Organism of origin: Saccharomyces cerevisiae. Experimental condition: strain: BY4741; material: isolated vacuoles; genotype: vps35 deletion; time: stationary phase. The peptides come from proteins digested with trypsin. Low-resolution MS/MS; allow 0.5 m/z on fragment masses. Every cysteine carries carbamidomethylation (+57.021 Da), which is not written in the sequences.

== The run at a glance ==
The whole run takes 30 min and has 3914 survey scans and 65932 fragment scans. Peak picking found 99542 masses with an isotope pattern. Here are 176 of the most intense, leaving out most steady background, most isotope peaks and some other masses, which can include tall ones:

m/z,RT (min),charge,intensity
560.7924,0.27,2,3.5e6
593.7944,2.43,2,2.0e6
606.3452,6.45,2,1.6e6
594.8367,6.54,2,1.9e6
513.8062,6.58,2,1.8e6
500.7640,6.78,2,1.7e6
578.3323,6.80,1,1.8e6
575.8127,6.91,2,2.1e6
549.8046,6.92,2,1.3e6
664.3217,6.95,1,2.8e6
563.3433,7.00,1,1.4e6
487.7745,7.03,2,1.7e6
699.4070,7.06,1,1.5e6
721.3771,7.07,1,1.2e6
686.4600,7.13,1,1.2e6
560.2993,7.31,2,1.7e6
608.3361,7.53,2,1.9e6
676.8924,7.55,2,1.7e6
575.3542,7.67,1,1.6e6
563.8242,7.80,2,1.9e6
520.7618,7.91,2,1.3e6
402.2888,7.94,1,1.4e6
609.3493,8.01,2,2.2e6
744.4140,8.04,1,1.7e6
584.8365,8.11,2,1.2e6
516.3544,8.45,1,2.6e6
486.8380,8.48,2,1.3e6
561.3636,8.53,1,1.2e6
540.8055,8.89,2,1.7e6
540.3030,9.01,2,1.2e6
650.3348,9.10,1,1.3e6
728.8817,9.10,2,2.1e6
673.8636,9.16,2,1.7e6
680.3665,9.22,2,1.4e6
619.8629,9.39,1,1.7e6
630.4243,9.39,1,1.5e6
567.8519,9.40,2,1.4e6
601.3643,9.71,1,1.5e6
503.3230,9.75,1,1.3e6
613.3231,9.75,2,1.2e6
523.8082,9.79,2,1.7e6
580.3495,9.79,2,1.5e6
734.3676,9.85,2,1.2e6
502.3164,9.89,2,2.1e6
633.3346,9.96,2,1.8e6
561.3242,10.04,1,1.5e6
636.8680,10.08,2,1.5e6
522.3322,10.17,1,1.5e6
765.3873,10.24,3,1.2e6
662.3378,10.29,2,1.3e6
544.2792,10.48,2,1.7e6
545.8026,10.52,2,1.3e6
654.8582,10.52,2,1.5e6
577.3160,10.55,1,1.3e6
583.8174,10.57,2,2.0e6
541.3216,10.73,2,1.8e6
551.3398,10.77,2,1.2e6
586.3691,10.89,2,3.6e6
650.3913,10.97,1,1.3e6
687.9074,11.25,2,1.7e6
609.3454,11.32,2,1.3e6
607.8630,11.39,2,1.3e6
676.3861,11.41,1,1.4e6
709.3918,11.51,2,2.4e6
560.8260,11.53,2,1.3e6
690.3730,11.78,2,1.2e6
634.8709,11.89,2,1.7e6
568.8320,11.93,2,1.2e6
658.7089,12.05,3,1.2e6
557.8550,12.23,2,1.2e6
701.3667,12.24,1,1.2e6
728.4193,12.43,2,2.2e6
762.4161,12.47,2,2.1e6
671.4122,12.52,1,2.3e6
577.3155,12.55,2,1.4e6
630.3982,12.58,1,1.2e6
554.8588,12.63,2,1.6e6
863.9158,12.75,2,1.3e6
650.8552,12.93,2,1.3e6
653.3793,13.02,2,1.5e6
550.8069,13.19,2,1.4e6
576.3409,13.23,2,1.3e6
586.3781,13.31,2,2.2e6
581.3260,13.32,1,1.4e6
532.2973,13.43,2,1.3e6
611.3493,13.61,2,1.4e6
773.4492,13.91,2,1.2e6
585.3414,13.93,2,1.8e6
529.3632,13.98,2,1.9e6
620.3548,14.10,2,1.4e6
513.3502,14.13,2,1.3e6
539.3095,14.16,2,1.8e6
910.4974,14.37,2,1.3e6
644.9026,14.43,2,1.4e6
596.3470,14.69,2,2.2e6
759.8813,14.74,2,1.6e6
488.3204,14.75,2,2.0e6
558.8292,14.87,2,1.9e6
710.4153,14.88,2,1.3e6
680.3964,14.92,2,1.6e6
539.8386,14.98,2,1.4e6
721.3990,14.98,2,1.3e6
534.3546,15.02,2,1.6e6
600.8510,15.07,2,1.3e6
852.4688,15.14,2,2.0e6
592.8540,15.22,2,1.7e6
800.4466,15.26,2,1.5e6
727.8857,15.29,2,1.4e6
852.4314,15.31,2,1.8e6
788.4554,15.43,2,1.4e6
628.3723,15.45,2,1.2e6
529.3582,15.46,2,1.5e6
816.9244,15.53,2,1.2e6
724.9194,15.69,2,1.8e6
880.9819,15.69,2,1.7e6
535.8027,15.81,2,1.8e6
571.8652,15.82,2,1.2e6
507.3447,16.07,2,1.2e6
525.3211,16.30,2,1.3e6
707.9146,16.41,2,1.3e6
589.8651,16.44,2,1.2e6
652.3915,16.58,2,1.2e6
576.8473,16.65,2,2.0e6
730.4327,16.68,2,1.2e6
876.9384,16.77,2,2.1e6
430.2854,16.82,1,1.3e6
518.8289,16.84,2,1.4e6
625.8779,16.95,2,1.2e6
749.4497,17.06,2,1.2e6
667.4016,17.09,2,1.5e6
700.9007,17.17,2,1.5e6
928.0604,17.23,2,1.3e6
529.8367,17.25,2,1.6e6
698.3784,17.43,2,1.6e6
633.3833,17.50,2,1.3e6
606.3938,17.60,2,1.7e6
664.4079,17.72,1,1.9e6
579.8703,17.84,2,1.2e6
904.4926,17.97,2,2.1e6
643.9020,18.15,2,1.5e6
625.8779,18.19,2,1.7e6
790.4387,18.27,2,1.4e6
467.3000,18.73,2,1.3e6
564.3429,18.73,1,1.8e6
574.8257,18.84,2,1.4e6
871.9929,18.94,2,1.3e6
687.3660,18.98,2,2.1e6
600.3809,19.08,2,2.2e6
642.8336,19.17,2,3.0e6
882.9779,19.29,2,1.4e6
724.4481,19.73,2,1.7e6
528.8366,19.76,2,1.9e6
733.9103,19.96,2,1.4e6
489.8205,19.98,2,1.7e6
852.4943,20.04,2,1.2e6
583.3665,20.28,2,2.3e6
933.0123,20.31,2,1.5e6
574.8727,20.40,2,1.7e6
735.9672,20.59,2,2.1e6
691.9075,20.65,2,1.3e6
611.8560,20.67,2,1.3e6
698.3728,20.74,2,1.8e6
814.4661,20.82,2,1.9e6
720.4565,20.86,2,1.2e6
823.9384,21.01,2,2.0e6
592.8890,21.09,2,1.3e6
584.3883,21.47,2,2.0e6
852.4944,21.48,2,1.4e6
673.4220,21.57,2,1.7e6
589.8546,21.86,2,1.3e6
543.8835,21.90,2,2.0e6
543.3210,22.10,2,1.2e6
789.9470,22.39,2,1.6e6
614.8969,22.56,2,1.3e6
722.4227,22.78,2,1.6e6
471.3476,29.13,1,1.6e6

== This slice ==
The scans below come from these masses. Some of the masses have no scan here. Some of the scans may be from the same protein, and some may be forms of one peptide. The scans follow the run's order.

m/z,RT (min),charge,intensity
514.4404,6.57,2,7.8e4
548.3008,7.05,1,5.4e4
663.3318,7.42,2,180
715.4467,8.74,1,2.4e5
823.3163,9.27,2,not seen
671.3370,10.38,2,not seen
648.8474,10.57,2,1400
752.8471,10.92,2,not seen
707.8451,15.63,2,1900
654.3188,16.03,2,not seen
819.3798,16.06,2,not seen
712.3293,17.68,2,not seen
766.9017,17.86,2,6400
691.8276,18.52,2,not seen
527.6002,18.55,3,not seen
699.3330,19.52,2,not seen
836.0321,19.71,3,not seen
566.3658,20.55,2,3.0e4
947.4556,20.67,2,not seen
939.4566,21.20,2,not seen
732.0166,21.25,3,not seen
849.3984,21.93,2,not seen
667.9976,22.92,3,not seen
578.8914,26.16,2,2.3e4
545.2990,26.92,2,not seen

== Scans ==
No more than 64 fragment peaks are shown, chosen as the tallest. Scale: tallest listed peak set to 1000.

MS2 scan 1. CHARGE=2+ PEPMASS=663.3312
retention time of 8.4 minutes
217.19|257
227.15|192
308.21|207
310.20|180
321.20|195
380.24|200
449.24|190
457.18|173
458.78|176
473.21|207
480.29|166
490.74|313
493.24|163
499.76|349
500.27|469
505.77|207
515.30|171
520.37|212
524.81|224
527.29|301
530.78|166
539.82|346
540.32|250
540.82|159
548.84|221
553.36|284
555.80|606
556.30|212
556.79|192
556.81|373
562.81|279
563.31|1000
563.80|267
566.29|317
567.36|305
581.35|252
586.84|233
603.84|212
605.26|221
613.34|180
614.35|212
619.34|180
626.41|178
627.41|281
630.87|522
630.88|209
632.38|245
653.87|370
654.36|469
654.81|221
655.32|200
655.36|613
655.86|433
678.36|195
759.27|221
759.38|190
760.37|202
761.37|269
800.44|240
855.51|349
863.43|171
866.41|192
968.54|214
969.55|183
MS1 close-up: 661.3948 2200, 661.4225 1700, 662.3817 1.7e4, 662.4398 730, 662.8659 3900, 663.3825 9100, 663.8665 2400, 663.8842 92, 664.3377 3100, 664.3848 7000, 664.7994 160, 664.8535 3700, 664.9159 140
Ranked matches: no confident match

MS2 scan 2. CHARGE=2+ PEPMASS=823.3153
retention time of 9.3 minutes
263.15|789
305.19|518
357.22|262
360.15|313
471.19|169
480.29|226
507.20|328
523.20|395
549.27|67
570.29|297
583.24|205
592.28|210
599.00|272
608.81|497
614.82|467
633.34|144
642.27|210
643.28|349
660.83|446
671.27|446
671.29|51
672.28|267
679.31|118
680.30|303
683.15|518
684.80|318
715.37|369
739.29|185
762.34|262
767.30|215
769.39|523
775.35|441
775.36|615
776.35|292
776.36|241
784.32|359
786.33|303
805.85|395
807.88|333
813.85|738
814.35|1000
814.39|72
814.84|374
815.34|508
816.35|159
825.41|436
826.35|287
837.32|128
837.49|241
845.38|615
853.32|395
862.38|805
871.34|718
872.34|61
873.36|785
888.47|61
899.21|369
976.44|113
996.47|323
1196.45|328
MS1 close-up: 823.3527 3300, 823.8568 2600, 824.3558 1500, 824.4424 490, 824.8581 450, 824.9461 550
Ranked matches:
- FDEDYNSPSGDDER, 85%
Fragment annotation: {"precursor-H2O(2+)": 814.35, "y8": 862.38, "b2": 263.15, "b7": 871.34, "y7": 775.36, "b7-H2O": 853.32, "b6": 784.32, "b4": 507.20, "y10(2+)": 570.29, "y7 M+1": 776.35, "b6-NH3": 767.30, "a5": 642.27, "y9": 976.44, "b7 M+1": 872.34}

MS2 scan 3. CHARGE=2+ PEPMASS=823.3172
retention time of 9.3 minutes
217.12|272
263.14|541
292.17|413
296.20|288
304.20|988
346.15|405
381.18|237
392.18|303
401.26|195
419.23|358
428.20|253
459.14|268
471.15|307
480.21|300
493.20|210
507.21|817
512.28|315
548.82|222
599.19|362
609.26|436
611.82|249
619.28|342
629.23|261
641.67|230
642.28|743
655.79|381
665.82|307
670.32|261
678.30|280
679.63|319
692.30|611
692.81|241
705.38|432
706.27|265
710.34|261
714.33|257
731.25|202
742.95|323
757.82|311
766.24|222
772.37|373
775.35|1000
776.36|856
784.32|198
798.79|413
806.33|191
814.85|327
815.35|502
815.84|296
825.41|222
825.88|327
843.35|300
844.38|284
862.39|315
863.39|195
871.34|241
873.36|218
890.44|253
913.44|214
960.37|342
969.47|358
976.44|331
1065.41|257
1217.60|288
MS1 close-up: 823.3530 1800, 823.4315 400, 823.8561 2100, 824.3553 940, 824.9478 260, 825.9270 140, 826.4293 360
Same precursor as scan 2 and at about the same time. Recurring here: scan 2's b2, b4, b6, b7, y7, y8 and y9.
Ranked matches:
- FDEDYNSPSGDDER, 99%
Fragment annotation: {"y7": 775.35, "y2": 304.20, "b4": 507.21, "a5": 642.28, "y12(2+)": 692.30, "b2": 263.14, "y3": 419.23, "y9": 976.44, "y8": 862.39, "b3": 392.18, "a7": 843.35, "y6": 678.30, "b5": 670.32, "b7": 871.34, "b6-H2O": 766.24, "b6": 784.32, "y3-H2O": 401.26, "y8 M+1": 863.39}

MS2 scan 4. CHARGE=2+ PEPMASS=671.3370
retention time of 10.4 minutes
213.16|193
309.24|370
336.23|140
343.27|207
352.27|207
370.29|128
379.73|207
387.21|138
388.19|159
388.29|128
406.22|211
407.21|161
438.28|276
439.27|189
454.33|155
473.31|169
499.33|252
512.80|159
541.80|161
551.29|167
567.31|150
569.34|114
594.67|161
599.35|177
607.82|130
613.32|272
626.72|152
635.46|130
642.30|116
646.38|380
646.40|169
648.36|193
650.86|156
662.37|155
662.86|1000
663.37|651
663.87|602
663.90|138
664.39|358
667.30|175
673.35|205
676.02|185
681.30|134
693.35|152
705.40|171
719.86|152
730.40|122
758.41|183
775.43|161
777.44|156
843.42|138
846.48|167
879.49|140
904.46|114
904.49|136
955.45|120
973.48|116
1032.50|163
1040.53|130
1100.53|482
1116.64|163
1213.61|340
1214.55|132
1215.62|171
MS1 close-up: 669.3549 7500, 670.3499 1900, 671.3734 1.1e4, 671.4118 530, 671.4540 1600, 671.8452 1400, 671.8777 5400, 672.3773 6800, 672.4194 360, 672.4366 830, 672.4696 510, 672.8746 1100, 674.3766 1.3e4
Ranked matches:
- KLQEFEEYQK, 99%
Fragment annotation: {"y8": 1100.53, "b5": 646.38, "y9": 1213.61, "y3": 438.28, "b4": 499.33, "b3-H2O": 352.27, "b6-NH3": 758.41, "b6": 775.43, "precursor-H2O(2+)": 662.37, "y4": 567.31, "y6": 843.42, "b7": 904.49, "y9 M+1": 1214.55, "b3": 370.29, "y7-NH3": 955.45}

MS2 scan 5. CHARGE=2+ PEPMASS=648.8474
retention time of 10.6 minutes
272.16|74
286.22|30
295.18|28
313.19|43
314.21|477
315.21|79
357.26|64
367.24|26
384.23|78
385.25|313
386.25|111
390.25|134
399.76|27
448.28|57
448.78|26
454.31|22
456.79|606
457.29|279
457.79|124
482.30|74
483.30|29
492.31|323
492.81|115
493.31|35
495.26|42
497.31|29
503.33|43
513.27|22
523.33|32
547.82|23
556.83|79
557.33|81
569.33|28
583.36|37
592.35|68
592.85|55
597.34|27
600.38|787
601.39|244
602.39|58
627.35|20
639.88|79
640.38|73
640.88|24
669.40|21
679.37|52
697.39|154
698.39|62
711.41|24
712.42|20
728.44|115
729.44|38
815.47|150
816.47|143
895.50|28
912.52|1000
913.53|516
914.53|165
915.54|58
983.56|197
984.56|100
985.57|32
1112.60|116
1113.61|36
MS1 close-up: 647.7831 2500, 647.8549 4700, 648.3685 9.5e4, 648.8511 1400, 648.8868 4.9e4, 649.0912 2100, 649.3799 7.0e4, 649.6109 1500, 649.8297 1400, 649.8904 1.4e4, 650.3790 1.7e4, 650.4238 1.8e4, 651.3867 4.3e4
Ranked matches:
- LAEAPSQPLSQR, 99%
Fragment annotation: {"y8": 912.52, "y5": 600.38, "y8(2+)": 456.79, "y8 M+1": 913.53, "b3": 314.21, "y9(2+)": 492.31, "b4": 385.25, "y5 M+1": 601.39, "y9": 983.56, "b7": 697.39, "y7": 815.47, "y3": 390.25, "y10": 1112.60, "y6": 728.44, "b4 M+1": 386.25, "y9 M+1": 984.56, "precursor-H2O(2+)": 639.88, "y10(2+)": 556.83, "b5": 482.30, "y11(2+)": 592.35, "a4": 357.26, "b7 M+1": 698.39, "b7-H2O": 679.37, "y4": 503.33, "y6 M+1": 729.44, "y10 M+1": 1113.61, "b5 M+1": 483.30, "b6": 569.33, "y8-NH3": 895.50, "b4-H2O": 367.24, "y6-NH3": 711.41, "a5": 454.31, "a7": 669.40}

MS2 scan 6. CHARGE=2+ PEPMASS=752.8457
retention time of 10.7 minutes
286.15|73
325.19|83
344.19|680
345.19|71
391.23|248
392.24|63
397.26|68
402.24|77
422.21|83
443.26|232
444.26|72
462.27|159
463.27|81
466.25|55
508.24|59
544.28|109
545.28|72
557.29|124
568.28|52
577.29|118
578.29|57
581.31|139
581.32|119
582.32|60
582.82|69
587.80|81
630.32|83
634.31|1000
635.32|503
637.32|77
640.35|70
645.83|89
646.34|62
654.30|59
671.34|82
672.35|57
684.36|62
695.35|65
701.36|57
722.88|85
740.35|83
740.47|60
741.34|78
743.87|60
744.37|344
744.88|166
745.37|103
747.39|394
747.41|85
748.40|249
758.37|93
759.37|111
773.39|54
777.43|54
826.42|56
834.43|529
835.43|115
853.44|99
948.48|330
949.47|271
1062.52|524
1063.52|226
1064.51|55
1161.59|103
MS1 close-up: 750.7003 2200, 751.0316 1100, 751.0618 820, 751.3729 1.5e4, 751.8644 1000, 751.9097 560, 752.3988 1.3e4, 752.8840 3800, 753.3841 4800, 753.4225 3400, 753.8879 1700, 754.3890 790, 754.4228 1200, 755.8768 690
Ranked matches:
- DVEVNNSIGDASER, 99%
Fragment annotation: {"y6": 634.31, "b3": 344.19, "y8": 834.43, "y10": 1062.52, "y6 M+1": 635.32, "y7": 747.39, "y9": 948.48, "y3": 391.23, "b4": 443.26, "y10 M+1": 1063.52, "y4": 462.27, "y11(2+)": 581.31, "b5": 557.29, "y5": 577.29, "y8 M+1": 835.43, "y11": 1161.59, "b8-H2O": 853.44, "b7": 758.37, "y12(2+)": 645.83, "b7-H2O": 740.35, "b6": 671.34, "y2-H2O": 286.15, "y13(2+)": 695.35, "y3 M+1": 392.24, "precursor-H2O(2+)": 743.87, "b6-NH3": 654.30, "y5 M+1": 578.29}

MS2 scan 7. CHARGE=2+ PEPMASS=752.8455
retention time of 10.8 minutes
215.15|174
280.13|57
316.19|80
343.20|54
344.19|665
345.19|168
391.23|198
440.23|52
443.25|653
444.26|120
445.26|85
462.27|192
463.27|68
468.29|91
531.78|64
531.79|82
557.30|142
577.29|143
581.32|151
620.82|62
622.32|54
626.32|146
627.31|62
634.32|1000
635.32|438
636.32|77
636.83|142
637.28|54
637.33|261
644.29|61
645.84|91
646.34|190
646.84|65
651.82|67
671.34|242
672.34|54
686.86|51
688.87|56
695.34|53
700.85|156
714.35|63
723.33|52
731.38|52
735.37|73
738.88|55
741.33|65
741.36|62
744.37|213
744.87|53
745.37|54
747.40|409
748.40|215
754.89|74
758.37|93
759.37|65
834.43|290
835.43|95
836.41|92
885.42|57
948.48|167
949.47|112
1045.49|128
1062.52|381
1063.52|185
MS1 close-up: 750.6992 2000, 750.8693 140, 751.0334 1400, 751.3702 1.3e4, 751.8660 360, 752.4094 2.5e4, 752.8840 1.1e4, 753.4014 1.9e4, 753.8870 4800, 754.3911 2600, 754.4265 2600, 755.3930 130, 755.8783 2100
Same precursor as scan 6 and at about the same time. Shared peaks include scan 6's y6, y7, y8, y9, y10, y11(2+), y12(2+) and y13(2+).
Ranked matches:
- DVEVNNSIGDASER, 99%
Fragment annotation: {"y6": 634.32, "b3": 344.19, "b4": 443.25, "y6 M+1": 635.32, "y7": 747.40, "y10": 1062.52, "y8": 834.43, "b6": 671.34, "y7 M+1": 748.40, "y3": 391.23, "y4": 462.27, "y10 M+1": 1063.52, "b2": 215.15, "y9": 948.48, "y11(2+)": 581.32, "y5": 577.29, "b5": 557.30, "y12-H2O(2+)": 636.83, "y10-NH3": 1045.49, "y9 M+1": 949.47, "y8 M+1": 835.43, "b7": 758.37, "y12(2+)": 645.84, "y10(2+)": 531.79, "a3": 316.19, "y4 M+1": 463.27, "b7-NH3": 741.33, "b6 M+1": 672.34, "y13(2+)": 695.34}

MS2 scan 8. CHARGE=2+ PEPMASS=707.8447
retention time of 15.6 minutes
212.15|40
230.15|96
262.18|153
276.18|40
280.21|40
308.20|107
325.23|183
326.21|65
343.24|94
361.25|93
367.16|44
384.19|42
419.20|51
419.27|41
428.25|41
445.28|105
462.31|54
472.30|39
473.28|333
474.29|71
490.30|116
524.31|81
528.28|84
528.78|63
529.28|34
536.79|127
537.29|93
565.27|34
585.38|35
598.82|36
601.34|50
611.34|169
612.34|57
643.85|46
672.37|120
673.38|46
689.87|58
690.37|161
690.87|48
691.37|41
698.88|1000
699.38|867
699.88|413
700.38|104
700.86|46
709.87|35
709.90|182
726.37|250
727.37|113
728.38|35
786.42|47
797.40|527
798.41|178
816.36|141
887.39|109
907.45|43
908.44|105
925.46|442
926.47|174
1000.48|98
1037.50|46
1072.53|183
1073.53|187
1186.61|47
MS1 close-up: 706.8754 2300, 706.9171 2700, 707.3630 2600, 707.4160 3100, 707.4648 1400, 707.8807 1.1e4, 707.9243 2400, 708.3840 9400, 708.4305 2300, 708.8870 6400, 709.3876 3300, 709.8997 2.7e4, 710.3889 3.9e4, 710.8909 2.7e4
Ranked matches:
- QTLFQADSYVDK, 99%
Fragment annotation: {"precursor-H2O(2+)": 698.88, "y7": 797.40, "y8": 925.46, "b4-NH3": 473.28, "y6": 726.37, "b3-H2O": 325.23, "y9": 1072.53, "y7 M+1": 798.41, "y8 M+1": 926.47, "y5": 611.34, "y2": 262.18, "y9(2+)": 536.79, "b6-NH3": 672.37, "b4": 490.30, "y6 M+1": 727.37, "y8-NH3": 908.44, "b2": 230.15, "b3": 343.24, "y3": 361.25, "y4": 524.31, "b4-NH3 M+1": 474.29, "y5 M+1": 612.34, "a4": 462.31, "b5-NH3": 601.34, "b7-H2O": 786.42, "b6-NH3 M+1": 673.38, "y11(2+)": 643.85, "b9-NH3": 1037.50, "y8-H2O": 907.45, "b2-H2O": 212.15, "b4-H2O": 472.30}

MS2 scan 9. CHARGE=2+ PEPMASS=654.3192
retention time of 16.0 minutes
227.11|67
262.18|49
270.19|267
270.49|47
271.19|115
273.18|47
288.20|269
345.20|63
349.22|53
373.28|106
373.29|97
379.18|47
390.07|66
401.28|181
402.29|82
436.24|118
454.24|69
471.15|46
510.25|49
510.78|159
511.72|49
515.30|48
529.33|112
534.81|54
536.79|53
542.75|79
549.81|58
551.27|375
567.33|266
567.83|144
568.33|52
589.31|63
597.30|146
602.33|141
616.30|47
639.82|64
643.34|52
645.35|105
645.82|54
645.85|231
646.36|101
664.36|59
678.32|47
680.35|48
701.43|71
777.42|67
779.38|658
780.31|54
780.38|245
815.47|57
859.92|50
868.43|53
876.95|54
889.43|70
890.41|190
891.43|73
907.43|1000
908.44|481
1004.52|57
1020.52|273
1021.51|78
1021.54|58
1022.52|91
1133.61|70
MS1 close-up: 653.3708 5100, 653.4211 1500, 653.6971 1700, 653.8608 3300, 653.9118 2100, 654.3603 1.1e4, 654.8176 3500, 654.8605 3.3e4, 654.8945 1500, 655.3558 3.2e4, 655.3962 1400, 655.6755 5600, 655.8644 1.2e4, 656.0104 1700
Ranked matches:
- SSLIQDLDSSDK, 99%
Fragment annotation: {"y8": 907.43, "y7": 779.38, "y8 M+1": 908.44, "y5": 551.27, "y9": 1020.52, "b3": 288.20, "b3-H2O": 270.19, "y10(2+)": 567.33, "y8-NH3": 890.41, "b4": 401.28, "y9(2+)": 510.78, "y4": 436.24, "b5": 529.33, "a4": 373.28, "precursor-H2O(2+)": 645.35, "y9 M+1": 1021.51, "y8-NH3 M+1": 891.43, "y8-H2O": 889.43, "y8(2+)": 454.24, "y6": 664.36, "y7 M+1": 780.31, "y3": 349.22, "y2": 262.18}

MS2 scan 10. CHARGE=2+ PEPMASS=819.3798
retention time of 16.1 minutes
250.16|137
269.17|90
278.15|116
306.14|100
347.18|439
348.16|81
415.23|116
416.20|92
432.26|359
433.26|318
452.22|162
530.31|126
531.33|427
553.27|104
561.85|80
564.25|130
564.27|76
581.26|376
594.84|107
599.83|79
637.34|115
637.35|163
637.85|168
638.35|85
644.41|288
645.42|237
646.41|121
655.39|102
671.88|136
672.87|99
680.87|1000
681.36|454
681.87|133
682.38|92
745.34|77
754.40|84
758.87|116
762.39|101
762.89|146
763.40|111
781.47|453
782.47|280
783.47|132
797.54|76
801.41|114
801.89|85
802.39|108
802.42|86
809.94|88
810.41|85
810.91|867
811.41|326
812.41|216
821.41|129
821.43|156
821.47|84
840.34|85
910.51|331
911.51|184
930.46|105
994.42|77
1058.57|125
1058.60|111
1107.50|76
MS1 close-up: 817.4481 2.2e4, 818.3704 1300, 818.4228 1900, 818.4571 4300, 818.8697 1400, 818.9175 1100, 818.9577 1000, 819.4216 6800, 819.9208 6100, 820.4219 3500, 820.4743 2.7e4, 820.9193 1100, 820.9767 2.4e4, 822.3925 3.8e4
Ranked matches:
- NYSSEFEHLVQER, 99%
Fragment annotation: {"y11(2+)": 680.87, "y6": 781.47, "b3-H2O": 347.18, "y4": 531.33, "b5": 581.26, "y3": 432.26, "y7": 910.51, "y5": 644.41, "y6 M+1": 782.47, "y7 M+1": 911.51, "y10(2+)": 637.35, "b4": 452.22, "a2": 250.16, "b5-NH3": 564.25, "b2": 278.15, "y3-NH3": 415.23, "a5": 553.27, "y12(2+)": 762.39, "precursor-H2O(2+)": 810.41, "b7-NH3": 840.34, "b8": 994.42, "b9": 1107.50}

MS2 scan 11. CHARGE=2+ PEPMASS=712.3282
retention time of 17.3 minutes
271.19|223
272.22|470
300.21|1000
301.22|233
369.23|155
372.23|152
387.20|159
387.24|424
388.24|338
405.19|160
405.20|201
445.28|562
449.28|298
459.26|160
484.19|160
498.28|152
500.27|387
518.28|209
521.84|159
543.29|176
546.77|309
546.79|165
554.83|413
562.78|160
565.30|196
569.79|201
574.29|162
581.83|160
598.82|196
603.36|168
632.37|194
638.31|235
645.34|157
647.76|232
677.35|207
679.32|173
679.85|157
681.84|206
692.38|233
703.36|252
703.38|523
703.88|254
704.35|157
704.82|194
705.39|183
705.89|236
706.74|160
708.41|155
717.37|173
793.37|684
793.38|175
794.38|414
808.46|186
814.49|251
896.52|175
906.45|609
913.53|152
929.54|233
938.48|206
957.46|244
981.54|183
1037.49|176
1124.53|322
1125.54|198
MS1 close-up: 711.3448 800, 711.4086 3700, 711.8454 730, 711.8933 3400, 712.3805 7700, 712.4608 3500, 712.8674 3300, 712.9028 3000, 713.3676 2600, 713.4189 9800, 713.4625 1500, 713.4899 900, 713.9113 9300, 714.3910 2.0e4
Ranked matches:
- LWSMLNDDSNTK, 99%
Fragment annotation: {"b2": 300.21, "y7": 793.37, "y8": 906.45, "precursor-H2O(2+)": 703.38, "a2": 272.22, "b3": 387.24, "b4-H2O": 500.27, "y10": 1124.53, "y4": 449.28, "b8-H2O": 957.46, "b4": 518.28, "y10 M+1": 1125.54, "y9": 1037.49, "y6": 679.32, "a6": 717.37, "a5": 603.36, "y10(2+)": 562.78, "b3-H2O": 369.23}

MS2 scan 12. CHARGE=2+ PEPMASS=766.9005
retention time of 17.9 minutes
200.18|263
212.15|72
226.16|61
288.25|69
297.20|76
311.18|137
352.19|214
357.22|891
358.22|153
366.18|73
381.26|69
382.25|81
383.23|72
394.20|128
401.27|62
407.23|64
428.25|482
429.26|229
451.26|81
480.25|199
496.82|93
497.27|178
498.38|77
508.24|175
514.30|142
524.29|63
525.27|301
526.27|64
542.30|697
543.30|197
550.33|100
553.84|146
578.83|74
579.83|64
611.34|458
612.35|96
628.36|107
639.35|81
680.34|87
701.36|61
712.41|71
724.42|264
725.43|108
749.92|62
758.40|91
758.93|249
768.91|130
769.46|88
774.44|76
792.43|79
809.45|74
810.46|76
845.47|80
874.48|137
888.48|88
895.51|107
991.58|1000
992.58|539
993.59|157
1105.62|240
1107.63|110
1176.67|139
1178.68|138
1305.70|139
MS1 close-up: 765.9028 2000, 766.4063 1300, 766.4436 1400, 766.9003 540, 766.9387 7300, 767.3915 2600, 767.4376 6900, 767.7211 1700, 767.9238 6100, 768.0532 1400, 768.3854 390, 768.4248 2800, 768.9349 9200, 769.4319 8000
Ranked matches:
- NLEANPGLLTEYAK, 99%
Fragment annotation: {"y9": 991.58, "b3": 357.22, "b5": 542.30, "y9 M+1": 992.58, "b4": 428.25, "y5": 611.34, "b5-NH3": 525.27, "y6": 724.42, "a2 or y2-H2O": 200.18, "y10": 1105.62, "b5 M+1": 543.30, "b3 M+1": 358.22, "a5": 514.30, "y12": 1305.70, "y11": 1176.67, "y6 M+1": 725.43, "y5 M+1": 612.35, "b6": 639.35, "b8-NH3": 792.43, "b8": 809.45, "y3": 381.26, "b5-NH3 M+1": 526.27, "b5-H2O": 524.29}

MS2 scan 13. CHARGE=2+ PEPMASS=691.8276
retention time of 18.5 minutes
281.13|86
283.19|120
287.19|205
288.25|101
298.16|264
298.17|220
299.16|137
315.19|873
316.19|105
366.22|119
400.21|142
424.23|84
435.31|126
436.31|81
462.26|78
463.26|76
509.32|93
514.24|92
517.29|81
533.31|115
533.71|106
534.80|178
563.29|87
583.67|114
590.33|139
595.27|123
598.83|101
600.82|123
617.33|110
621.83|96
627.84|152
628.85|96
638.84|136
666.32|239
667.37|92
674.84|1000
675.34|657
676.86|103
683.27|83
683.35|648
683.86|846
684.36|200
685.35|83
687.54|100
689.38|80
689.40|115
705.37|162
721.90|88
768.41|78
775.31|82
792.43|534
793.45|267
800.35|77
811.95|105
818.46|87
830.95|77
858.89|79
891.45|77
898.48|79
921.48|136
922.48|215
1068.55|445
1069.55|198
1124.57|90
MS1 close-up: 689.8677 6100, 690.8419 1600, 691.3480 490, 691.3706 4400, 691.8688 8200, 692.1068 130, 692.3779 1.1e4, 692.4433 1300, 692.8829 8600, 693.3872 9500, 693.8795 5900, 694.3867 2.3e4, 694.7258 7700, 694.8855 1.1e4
Ranked matches:
- WQFENENFIR, 99%
Fragment annotation: {"b2": 315.19, "y6": 792.43, "y8": 1068.55, "y6 M+1": 793.45, "b2-NH3": 298.16, "a2": 287.19, "y8 M+1": 1069.55, "y8(2+)": 534.80, "b5": 705.37, "y7": 921.48, "y3": 435.31, "y2": 288.25, "y9(2+)": 598.83, "a4": 563.29, "b3": 462.26}

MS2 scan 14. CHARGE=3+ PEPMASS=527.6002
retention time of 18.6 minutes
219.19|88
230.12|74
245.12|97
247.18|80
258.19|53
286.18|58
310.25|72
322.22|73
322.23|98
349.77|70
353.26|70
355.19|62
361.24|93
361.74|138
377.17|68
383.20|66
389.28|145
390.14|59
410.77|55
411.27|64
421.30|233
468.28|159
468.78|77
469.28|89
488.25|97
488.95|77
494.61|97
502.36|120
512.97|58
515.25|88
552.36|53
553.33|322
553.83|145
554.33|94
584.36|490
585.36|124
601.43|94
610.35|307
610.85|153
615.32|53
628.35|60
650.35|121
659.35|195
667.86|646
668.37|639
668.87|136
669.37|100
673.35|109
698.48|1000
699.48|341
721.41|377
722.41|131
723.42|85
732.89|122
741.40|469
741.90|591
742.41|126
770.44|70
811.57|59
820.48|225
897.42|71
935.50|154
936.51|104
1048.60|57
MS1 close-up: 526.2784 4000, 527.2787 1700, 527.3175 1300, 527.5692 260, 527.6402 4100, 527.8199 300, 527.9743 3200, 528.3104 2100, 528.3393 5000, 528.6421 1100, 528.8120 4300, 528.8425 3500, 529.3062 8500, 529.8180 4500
Ranked matches:
- VFDNGIDVHYVFR, 99%
Fragment annotation: {"y11(2+)": 667.86, "y4": 584.36, "y12(2+)": 741.40, "y5": 721.41, "y9(2+)": 553.33, "y10(2+)": 610.35, "y3": 421.30, "y6": 820.48, "y7(2+)": 468.28, "y7": 935.50, "y5 M+1": 722.41, "y4 M+1": 585.36, "y7 M+1": 936.51, "y2": 322.23, "y12(3+)": 494.61, "y10-H2O(2+)": 601.43, "y5(2+)": 361.24, "b5-H2O": 515.25, "a2": 219.19, "b2": 247.18, "b6-H2O": 628.35, "y8": 1048.60, "y6(2+)": 410.77}

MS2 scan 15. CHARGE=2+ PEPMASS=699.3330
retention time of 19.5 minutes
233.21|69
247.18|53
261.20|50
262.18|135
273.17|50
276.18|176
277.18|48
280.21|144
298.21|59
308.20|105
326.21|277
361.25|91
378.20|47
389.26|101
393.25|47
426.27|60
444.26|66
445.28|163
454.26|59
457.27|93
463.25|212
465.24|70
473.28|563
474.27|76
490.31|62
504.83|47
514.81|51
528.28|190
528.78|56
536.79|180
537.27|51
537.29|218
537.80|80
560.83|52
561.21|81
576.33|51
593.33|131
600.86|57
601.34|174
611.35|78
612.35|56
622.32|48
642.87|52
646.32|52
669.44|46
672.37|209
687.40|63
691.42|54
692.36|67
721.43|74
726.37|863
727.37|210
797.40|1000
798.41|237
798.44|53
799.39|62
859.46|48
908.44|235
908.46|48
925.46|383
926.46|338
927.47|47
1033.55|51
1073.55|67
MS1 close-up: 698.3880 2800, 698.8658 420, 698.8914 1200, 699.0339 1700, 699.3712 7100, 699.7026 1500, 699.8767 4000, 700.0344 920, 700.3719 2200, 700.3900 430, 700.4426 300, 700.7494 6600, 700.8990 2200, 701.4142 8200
Compared with scan 8, this peptide measures about 17.02 Da lighter. Shared peaks include scan 8's y2, y3, y5, y6, y7, y8 and y9(2+). Shifted by that mass: scan 8's b3 to 326.21, b4 to 473.28.
Ranked matches:
- [Gln->pyro-Glu]-QTLFQADSYVDK, 99%
Fragment annotation: {"y7": 797.40, "y6": 726.37, "b4": 473.28, "y8": 925.46, "b3": 326.21, "y7 M+1": 798.41, "y8-NH3": 908.44, "y8(2+)": 463.25, "y6 M+1": 727.37, "b6": 672.37, "y9(2+)": 536.79, "b5": 601.34, "a4": 445.28, "y2": 262.18, "y5-H2O or y10(2+)": 593.33, "b3-H2O": 308.20, "y3": 361.25, "y5": 611.35, "b4 M+1": 474.27, "a3": 298.21}

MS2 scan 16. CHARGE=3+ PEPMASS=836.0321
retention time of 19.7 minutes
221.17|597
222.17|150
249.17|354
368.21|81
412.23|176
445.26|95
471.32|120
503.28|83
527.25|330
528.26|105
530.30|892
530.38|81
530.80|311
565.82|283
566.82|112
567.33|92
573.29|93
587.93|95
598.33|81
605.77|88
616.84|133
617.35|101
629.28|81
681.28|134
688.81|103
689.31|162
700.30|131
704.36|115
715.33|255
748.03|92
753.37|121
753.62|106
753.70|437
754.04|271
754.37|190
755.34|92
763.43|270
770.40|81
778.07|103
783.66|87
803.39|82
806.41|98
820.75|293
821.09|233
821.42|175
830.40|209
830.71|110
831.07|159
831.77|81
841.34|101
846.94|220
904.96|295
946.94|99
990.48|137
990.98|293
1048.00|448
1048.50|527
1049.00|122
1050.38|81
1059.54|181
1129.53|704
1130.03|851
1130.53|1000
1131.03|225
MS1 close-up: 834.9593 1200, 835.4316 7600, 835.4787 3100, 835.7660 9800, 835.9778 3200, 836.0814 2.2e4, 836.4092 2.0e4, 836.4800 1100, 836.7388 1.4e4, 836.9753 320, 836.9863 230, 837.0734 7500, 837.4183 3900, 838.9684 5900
Ranked matches:
- TFYDGDDQFWTAPDIHYDATK, 90%
Fragment annotation: {"y9(2+)": 530.30, "y19(2+)": 1129.53, "a2": 221.17, "y18(2+)": 1048.00, "y19(3+)": 753.70, "b2": 249.17, "b4": 527.25, "y10(2+)": 565.82, "b12-H2O(2+)": 715.33, "y14(2+)": 846.94, "y9": 1059.54, "b3": 412.23, "b14-H2O(2+)": 821.42, "y17(2+)": 990.48, "b6-H2O": 681.28, "b4 M+1": 528.26, "b11(2+)": 688.81, "b10-H2O(2+)": 629.28}

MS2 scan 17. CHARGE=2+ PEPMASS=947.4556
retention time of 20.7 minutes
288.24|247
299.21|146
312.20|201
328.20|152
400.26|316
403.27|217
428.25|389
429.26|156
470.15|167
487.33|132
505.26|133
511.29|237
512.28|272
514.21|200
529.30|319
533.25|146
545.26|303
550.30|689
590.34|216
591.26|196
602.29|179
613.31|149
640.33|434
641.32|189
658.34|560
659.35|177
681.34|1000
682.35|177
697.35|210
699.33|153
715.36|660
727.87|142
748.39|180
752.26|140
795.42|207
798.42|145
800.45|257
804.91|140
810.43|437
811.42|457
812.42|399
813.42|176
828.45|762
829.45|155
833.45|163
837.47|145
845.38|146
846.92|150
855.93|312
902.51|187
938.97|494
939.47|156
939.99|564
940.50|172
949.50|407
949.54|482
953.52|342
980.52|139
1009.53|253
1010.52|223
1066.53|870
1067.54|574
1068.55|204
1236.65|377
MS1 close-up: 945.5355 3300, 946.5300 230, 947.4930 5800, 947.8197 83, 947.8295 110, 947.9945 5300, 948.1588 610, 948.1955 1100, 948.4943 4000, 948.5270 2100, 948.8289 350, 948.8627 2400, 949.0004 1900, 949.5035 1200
Ranked matches:
- IANETEGIGSQIMM[Oxidation]DLR, 85%
- IANETEGIGSQIM[Oxidation]MDLR, 10%
Fragment annotation under the best match: {"y5": 681.34, "y9": 1066.53, "b8": 828.45, "y4": 550.30, "b7": 715.36, "y9 M+1": 1067.54, "b6": 658.34, "b8-NH3": 811.42, "b8-H2O": 810.43, "b6-H2O": 640.33, "b4": 428.25, "y11": 1236.65, "b5": 529.30, "a4": 400.26, "b5-NH3": 512.28, "a8": 800.45, "y8": 1009.53, "y2": 288.24, "b5-H2O": 511.29, "y3": 403.27, "y10(2+)": 590.34, "b7-H2O": 697.35, "b6 M+1": 659.35, "y5 M+1": 682.35, "b4 M+1": 429.26, "b8 M+1": 829.45, "b3": 299.21, "y4-NH3": 533.25, "y14(2+)": 798.42, "y8(2+)": 505.26}

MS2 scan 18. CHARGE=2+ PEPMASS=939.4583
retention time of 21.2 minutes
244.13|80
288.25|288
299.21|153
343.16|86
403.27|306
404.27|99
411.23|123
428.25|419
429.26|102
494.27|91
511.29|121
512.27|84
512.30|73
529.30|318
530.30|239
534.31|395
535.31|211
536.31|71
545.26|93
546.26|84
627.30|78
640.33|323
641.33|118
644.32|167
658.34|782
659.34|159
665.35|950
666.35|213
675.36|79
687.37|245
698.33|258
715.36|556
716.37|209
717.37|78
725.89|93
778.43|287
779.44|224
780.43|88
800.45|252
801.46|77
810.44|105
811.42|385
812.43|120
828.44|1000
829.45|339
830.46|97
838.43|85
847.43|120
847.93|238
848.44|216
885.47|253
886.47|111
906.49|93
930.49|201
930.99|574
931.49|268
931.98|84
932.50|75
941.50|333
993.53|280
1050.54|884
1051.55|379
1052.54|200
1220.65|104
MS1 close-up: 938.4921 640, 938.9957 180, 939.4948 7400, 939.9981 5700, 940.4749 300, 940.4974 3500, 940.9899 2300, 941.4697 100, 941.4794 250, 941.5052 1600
Against scan 17, this peptide measures about 15.99 Da lighter. The peaks in common include that scan's b3, b4, b5, b6, b7, b8, y2 and y3. Moved by the same mass: that scan's y4 to 534.31, y5 to 665.35, y8 to 993.53, y9 to 1050.54, y11 to 1220.65.
Ranked matches:
- IANETEGIGSQIMMDLR, 99%
Fragment annotation: {"b8": 828.44, "y5": 665.35, "y9": 1050.54, "b6": 658.34, "b7": 715.36, "b4": 428.25, "y4": 534.31, "b8-NH3": 811.42, "y9 M+1": 1051.55, "b8 M+1": 829.45, "b6-H2O": 640.33, "b5": 529.30, "y3": 403.27, "y2": 288.25, "y6": 778.43, "y8": 993.53, "b7-NH3": 698.33, "b9": 885.47, "a8": 800.45, "a7": 687.37, "y5 M+1": 666.35, "b7 M+1": 716.37, "precursor-H2O(2+)": 930.49, "b6 M+1": 659.34, "b3": 299.21, "b4-NH3": 411.23, "b5-H2O": 511.29, "b8-NH3 M+1": 812.43, "y15(2+)": 847.43, "b9 M+1": 886.47, "b8-H2O": 810.44, "y11": 1220.65, "b4 M+1": 429.26, "y3 M+1": 404.27, "y13(2+)": 725.89, "y7": 906.49, "y12(2+)": 675.36}

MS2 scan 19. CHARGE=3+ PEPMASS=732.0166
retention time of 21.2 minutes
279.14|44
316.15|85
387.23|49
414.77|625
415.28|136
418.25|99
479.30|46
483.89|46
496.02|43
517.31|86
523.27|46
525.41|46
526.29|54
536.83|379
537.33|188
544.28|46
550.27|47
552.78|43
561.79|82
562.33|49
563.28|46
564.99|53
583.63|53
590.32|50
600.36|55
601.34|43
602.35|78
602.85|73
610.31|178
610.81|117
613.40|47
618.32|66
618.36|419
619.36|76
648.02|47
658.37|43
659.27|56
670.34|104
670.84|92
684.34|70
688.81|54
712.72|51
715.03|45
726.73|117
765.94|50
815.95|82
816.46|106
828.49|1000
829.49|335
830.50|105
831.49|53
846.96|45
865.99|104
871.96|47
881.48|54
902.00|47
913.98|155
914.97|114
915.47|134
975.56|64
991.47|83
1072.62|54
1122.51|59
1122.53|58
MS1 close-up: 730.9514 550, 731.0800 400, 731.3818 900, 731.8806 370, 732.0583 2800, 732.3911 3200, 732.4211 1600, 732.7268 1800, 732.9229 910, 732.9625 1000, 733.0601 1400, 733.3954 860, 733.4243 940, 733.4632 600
Ranked matches:
- EADVFKN[Deamidated]GEMPFPITVADGR, 90%
Fragment annotation: {"y8": 828.49, "y8(2+)": 414.77, "y6": 618.36, "y10(2+)": 536.83, "y8 M+1": 829.49, "b11(2+)": 610.31, "b4": 415.28, "b17-H2O(2+)": 915.47, "y4": 418.25, "y5": 517.31, "b3": 316.15, "b9": 991.47, "b10(2+)": 561.79, "y11(2+)": 602.35, "y6 M+1": 619.36, "y9": 975.56, "b10": 1122.51, "y6-H2O": 600.36, "y10": 1072.62, "a4": 387.23, "b5": 562.33, "b5-H2O": 544.28}

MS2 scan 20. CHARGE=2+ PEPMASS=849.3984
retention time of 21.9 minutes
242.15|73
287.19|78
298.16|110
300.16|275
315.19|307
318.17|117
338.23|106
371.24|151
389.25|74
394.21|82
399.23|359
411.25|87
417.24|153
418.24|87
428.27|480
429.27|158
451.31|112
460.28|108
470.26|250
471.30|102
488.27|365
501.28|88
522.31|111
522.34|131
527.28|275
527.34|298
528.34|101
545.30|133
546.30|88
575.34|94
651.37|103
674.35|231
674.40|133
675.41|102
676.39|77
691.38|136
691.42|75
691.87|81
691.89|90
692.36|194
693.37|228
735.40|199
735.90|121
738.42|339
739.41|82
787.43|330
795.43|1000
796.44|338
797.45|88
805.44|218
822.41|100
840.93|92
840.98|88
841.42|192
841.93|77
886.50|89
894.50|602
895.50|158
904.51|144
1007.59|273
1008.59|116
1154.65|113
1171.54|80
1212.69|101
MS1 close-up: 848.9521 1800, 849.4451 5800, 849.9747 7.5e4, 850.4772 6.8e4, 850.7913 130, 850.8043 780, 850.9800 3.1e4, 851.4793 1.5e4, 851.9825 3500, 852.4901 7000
Ranked matches:
- WQLVFSDEFNAEGR, 99%
Fragment annotation: {"b3": 428.27, "b2": 315.19, "b4": 527.34, "b5": 674.35, "y6": 693.37, "y12(2+)": 692.36, "b3 M+1": 429.27, "b2-NH3": 298.16, "b4 M+1": 528.34, "y7": 822.41, "y5": 546.30, "b3-NH3": 411.25, "y10": 1171.54, "a2": 287.19}

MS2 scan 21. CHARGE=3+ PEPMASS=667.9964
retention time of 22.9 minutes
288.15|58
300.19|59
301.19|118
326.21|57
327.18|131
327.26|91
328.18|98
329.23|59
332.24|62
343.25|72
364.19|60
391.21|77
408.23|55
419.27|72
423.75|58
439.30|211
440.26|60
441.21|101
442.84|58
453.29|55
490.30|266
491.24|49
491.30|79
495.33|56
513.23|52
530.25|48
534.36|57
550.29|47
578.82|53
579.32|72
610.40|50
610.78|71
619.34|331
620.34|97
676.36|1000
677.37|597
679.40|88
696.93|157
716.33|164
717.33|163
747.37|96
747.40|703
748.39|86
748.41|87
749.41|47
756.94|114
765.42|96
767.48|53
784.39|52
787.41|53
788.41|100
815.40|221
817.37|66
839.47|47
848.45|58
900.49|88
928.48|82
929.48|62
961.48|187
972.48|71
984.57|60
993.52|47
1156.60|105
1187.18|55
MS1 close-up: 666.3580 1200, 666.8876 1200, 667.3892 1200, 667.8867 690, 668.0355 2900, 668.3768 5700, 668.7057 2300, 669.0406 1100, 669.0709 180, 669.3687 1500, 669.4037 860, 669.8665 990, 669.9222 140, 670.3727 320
Ranked matches:
- YYYPEVILDVAGEASNAK, 99%
Fragment annotation: {"y7": 676.36, "y8": 747.40, "y6": 619.34, "y5": 490.30, "b6": 815.40, "y10": 961.48, "b5": 716.33, "b2": 327.18, "y15(2+) or b13(2+)": 756.94, "b9": 1156.60, "y6 M+1": 620.34, "a7": 900.49, "y8 M+1": 748.39, "b7 or b17(2+)": 928.48, "y4": 419.27, "y3": 332.24, "y9(2+)": 423.75, "a6": 787.41, "b9(2+)": 578.82, "y5 M+1": 491.24}

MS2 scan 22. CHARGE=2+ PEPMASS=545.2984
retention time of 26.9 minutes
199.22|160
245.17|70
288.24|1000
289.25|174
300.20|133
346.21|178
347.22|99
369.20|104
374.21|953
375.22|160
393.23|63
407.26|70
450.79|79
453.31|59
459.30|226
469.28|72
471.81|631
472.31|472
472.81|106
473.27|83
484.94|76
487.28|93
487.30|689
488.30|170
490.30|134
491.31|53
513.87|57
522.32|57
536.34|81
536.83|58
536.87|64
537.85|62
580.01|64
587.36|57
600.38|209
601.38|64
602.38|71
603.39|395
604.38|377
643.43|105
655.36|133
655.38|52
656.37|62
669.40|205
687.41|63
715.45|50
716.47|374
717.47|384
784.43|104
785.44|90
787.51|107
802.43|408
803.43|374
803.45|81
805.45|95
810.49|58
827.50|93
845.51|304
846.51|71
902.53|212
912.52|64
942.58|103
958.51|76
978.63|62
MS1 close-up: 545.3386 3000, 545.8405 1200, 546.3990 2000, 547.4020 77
Ranked matches:
- AGTGSILDSLR, 99%
Fragment annotation: {"y2": 288.24, "b5": 374.21, "b6": 487.30, "y4-H2O or y9-H2O(2+)": 472.31, "b9": 802.43, "y5": 603.39, "y6": 716.47, "a6": 459.30, "b7": 600.38, "a5": 346.21, "b6 M+1": 488.30, "y3": 375.22, "y4": 490.30, "b9-H2O": 784.43, "precursor-H2O(2+)": 536.34, "b6-H2O": 469.28, "b7 M+1": 601.38, "a8": 687.41, "y4 M+1": 491.31, "b8": 715.45}

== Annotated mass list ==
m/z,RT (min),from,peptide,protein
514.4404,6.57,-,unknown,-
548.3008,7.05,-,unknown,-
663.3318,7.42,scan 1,unknown,-
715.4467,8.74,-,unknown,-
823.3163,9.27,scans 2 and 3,FDEDYNSPSGDDER,SKN1
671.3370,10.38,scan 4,KLQEFEEYQK,CWH41
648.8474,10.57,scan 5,LAEAPSQPLSQR,VTI1
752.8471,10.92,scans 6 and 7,DVEVNNSIGDASER,VTI1
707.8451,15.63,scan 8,QTLFQADSYVDK,VTI1
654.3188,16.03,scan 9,SSLIQDLDSSDK,NOP58
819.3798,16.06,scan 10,NYSSEFEHLVQER,ALG13
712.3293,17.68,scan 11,LWSMLNDDSNTK,HSF1
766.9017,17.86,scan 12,NLEANPGLLTEYAK,CWH41
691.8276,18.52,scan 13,WQFENENFIR,HSF1
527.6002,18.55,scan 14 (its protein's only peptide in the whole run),VFDNGIDVHYVFR,YDR387C (rests on one peptide)
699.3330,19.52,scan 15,[Gln->pyro-Glu]-QTLFQADSYVDK,VTI1
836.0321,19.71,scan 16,TFYDGDDQFWTAPDIHYDATK,SKN1
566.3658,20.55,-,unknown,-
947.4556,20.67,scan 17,IANETEGIGSQIMM[Oxidation]DLR (site uncertain),VTI1
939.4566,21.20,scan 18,IANETEGIGSQIMMDLR,VTI1
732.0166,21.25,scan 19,EADVFKN[Deamidated]GEMPFPITVADGR,PLB1
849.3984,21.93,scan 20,WQLVFSDEFNAEGR,SKN1
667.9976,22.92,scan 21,YYYPEVILDVAGEASNAK,CWH41
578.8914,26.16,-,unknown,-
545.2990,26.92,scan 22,AGTGSILDSLR,ALG13

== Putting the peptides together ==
- Scans 2, 3, 16 and 20: 3 peptides of Beta-glucan synthesis-associated protein SKN1 (SKN1, P33336). These scans cover residues 59-72 and 378-412 of its 771 residues.
- Scans 4, 12 and 21: 3 peptides of Mannosyl-oligosaccharide glucosidase (CWH41, P53008). These scans cover residues 30-39, 529-542 and 761-778 of its 833 residues.
- Scans 5, 6, 7, 8, 15, 17 and 18: 4 peptides of t-SNARE VTI1 (VTI1, Q04338). These scans cover residues 23-34, 56-69, 140-156 and 167-178 of its 217 residues.
- Scans 10 and 22: 2 peptides of UDP-N-acetylglucosamine transferase subunit ALG13 (ALG13, P53178). These scans cover residues 50-62 and 118-128 of its 202 residues.
- Scans 11 and 13: 2 peptides of Heat shock transcription factor (HSF1, P10961). These scans cover residues 179-190 and 254-263 of its 833 residues.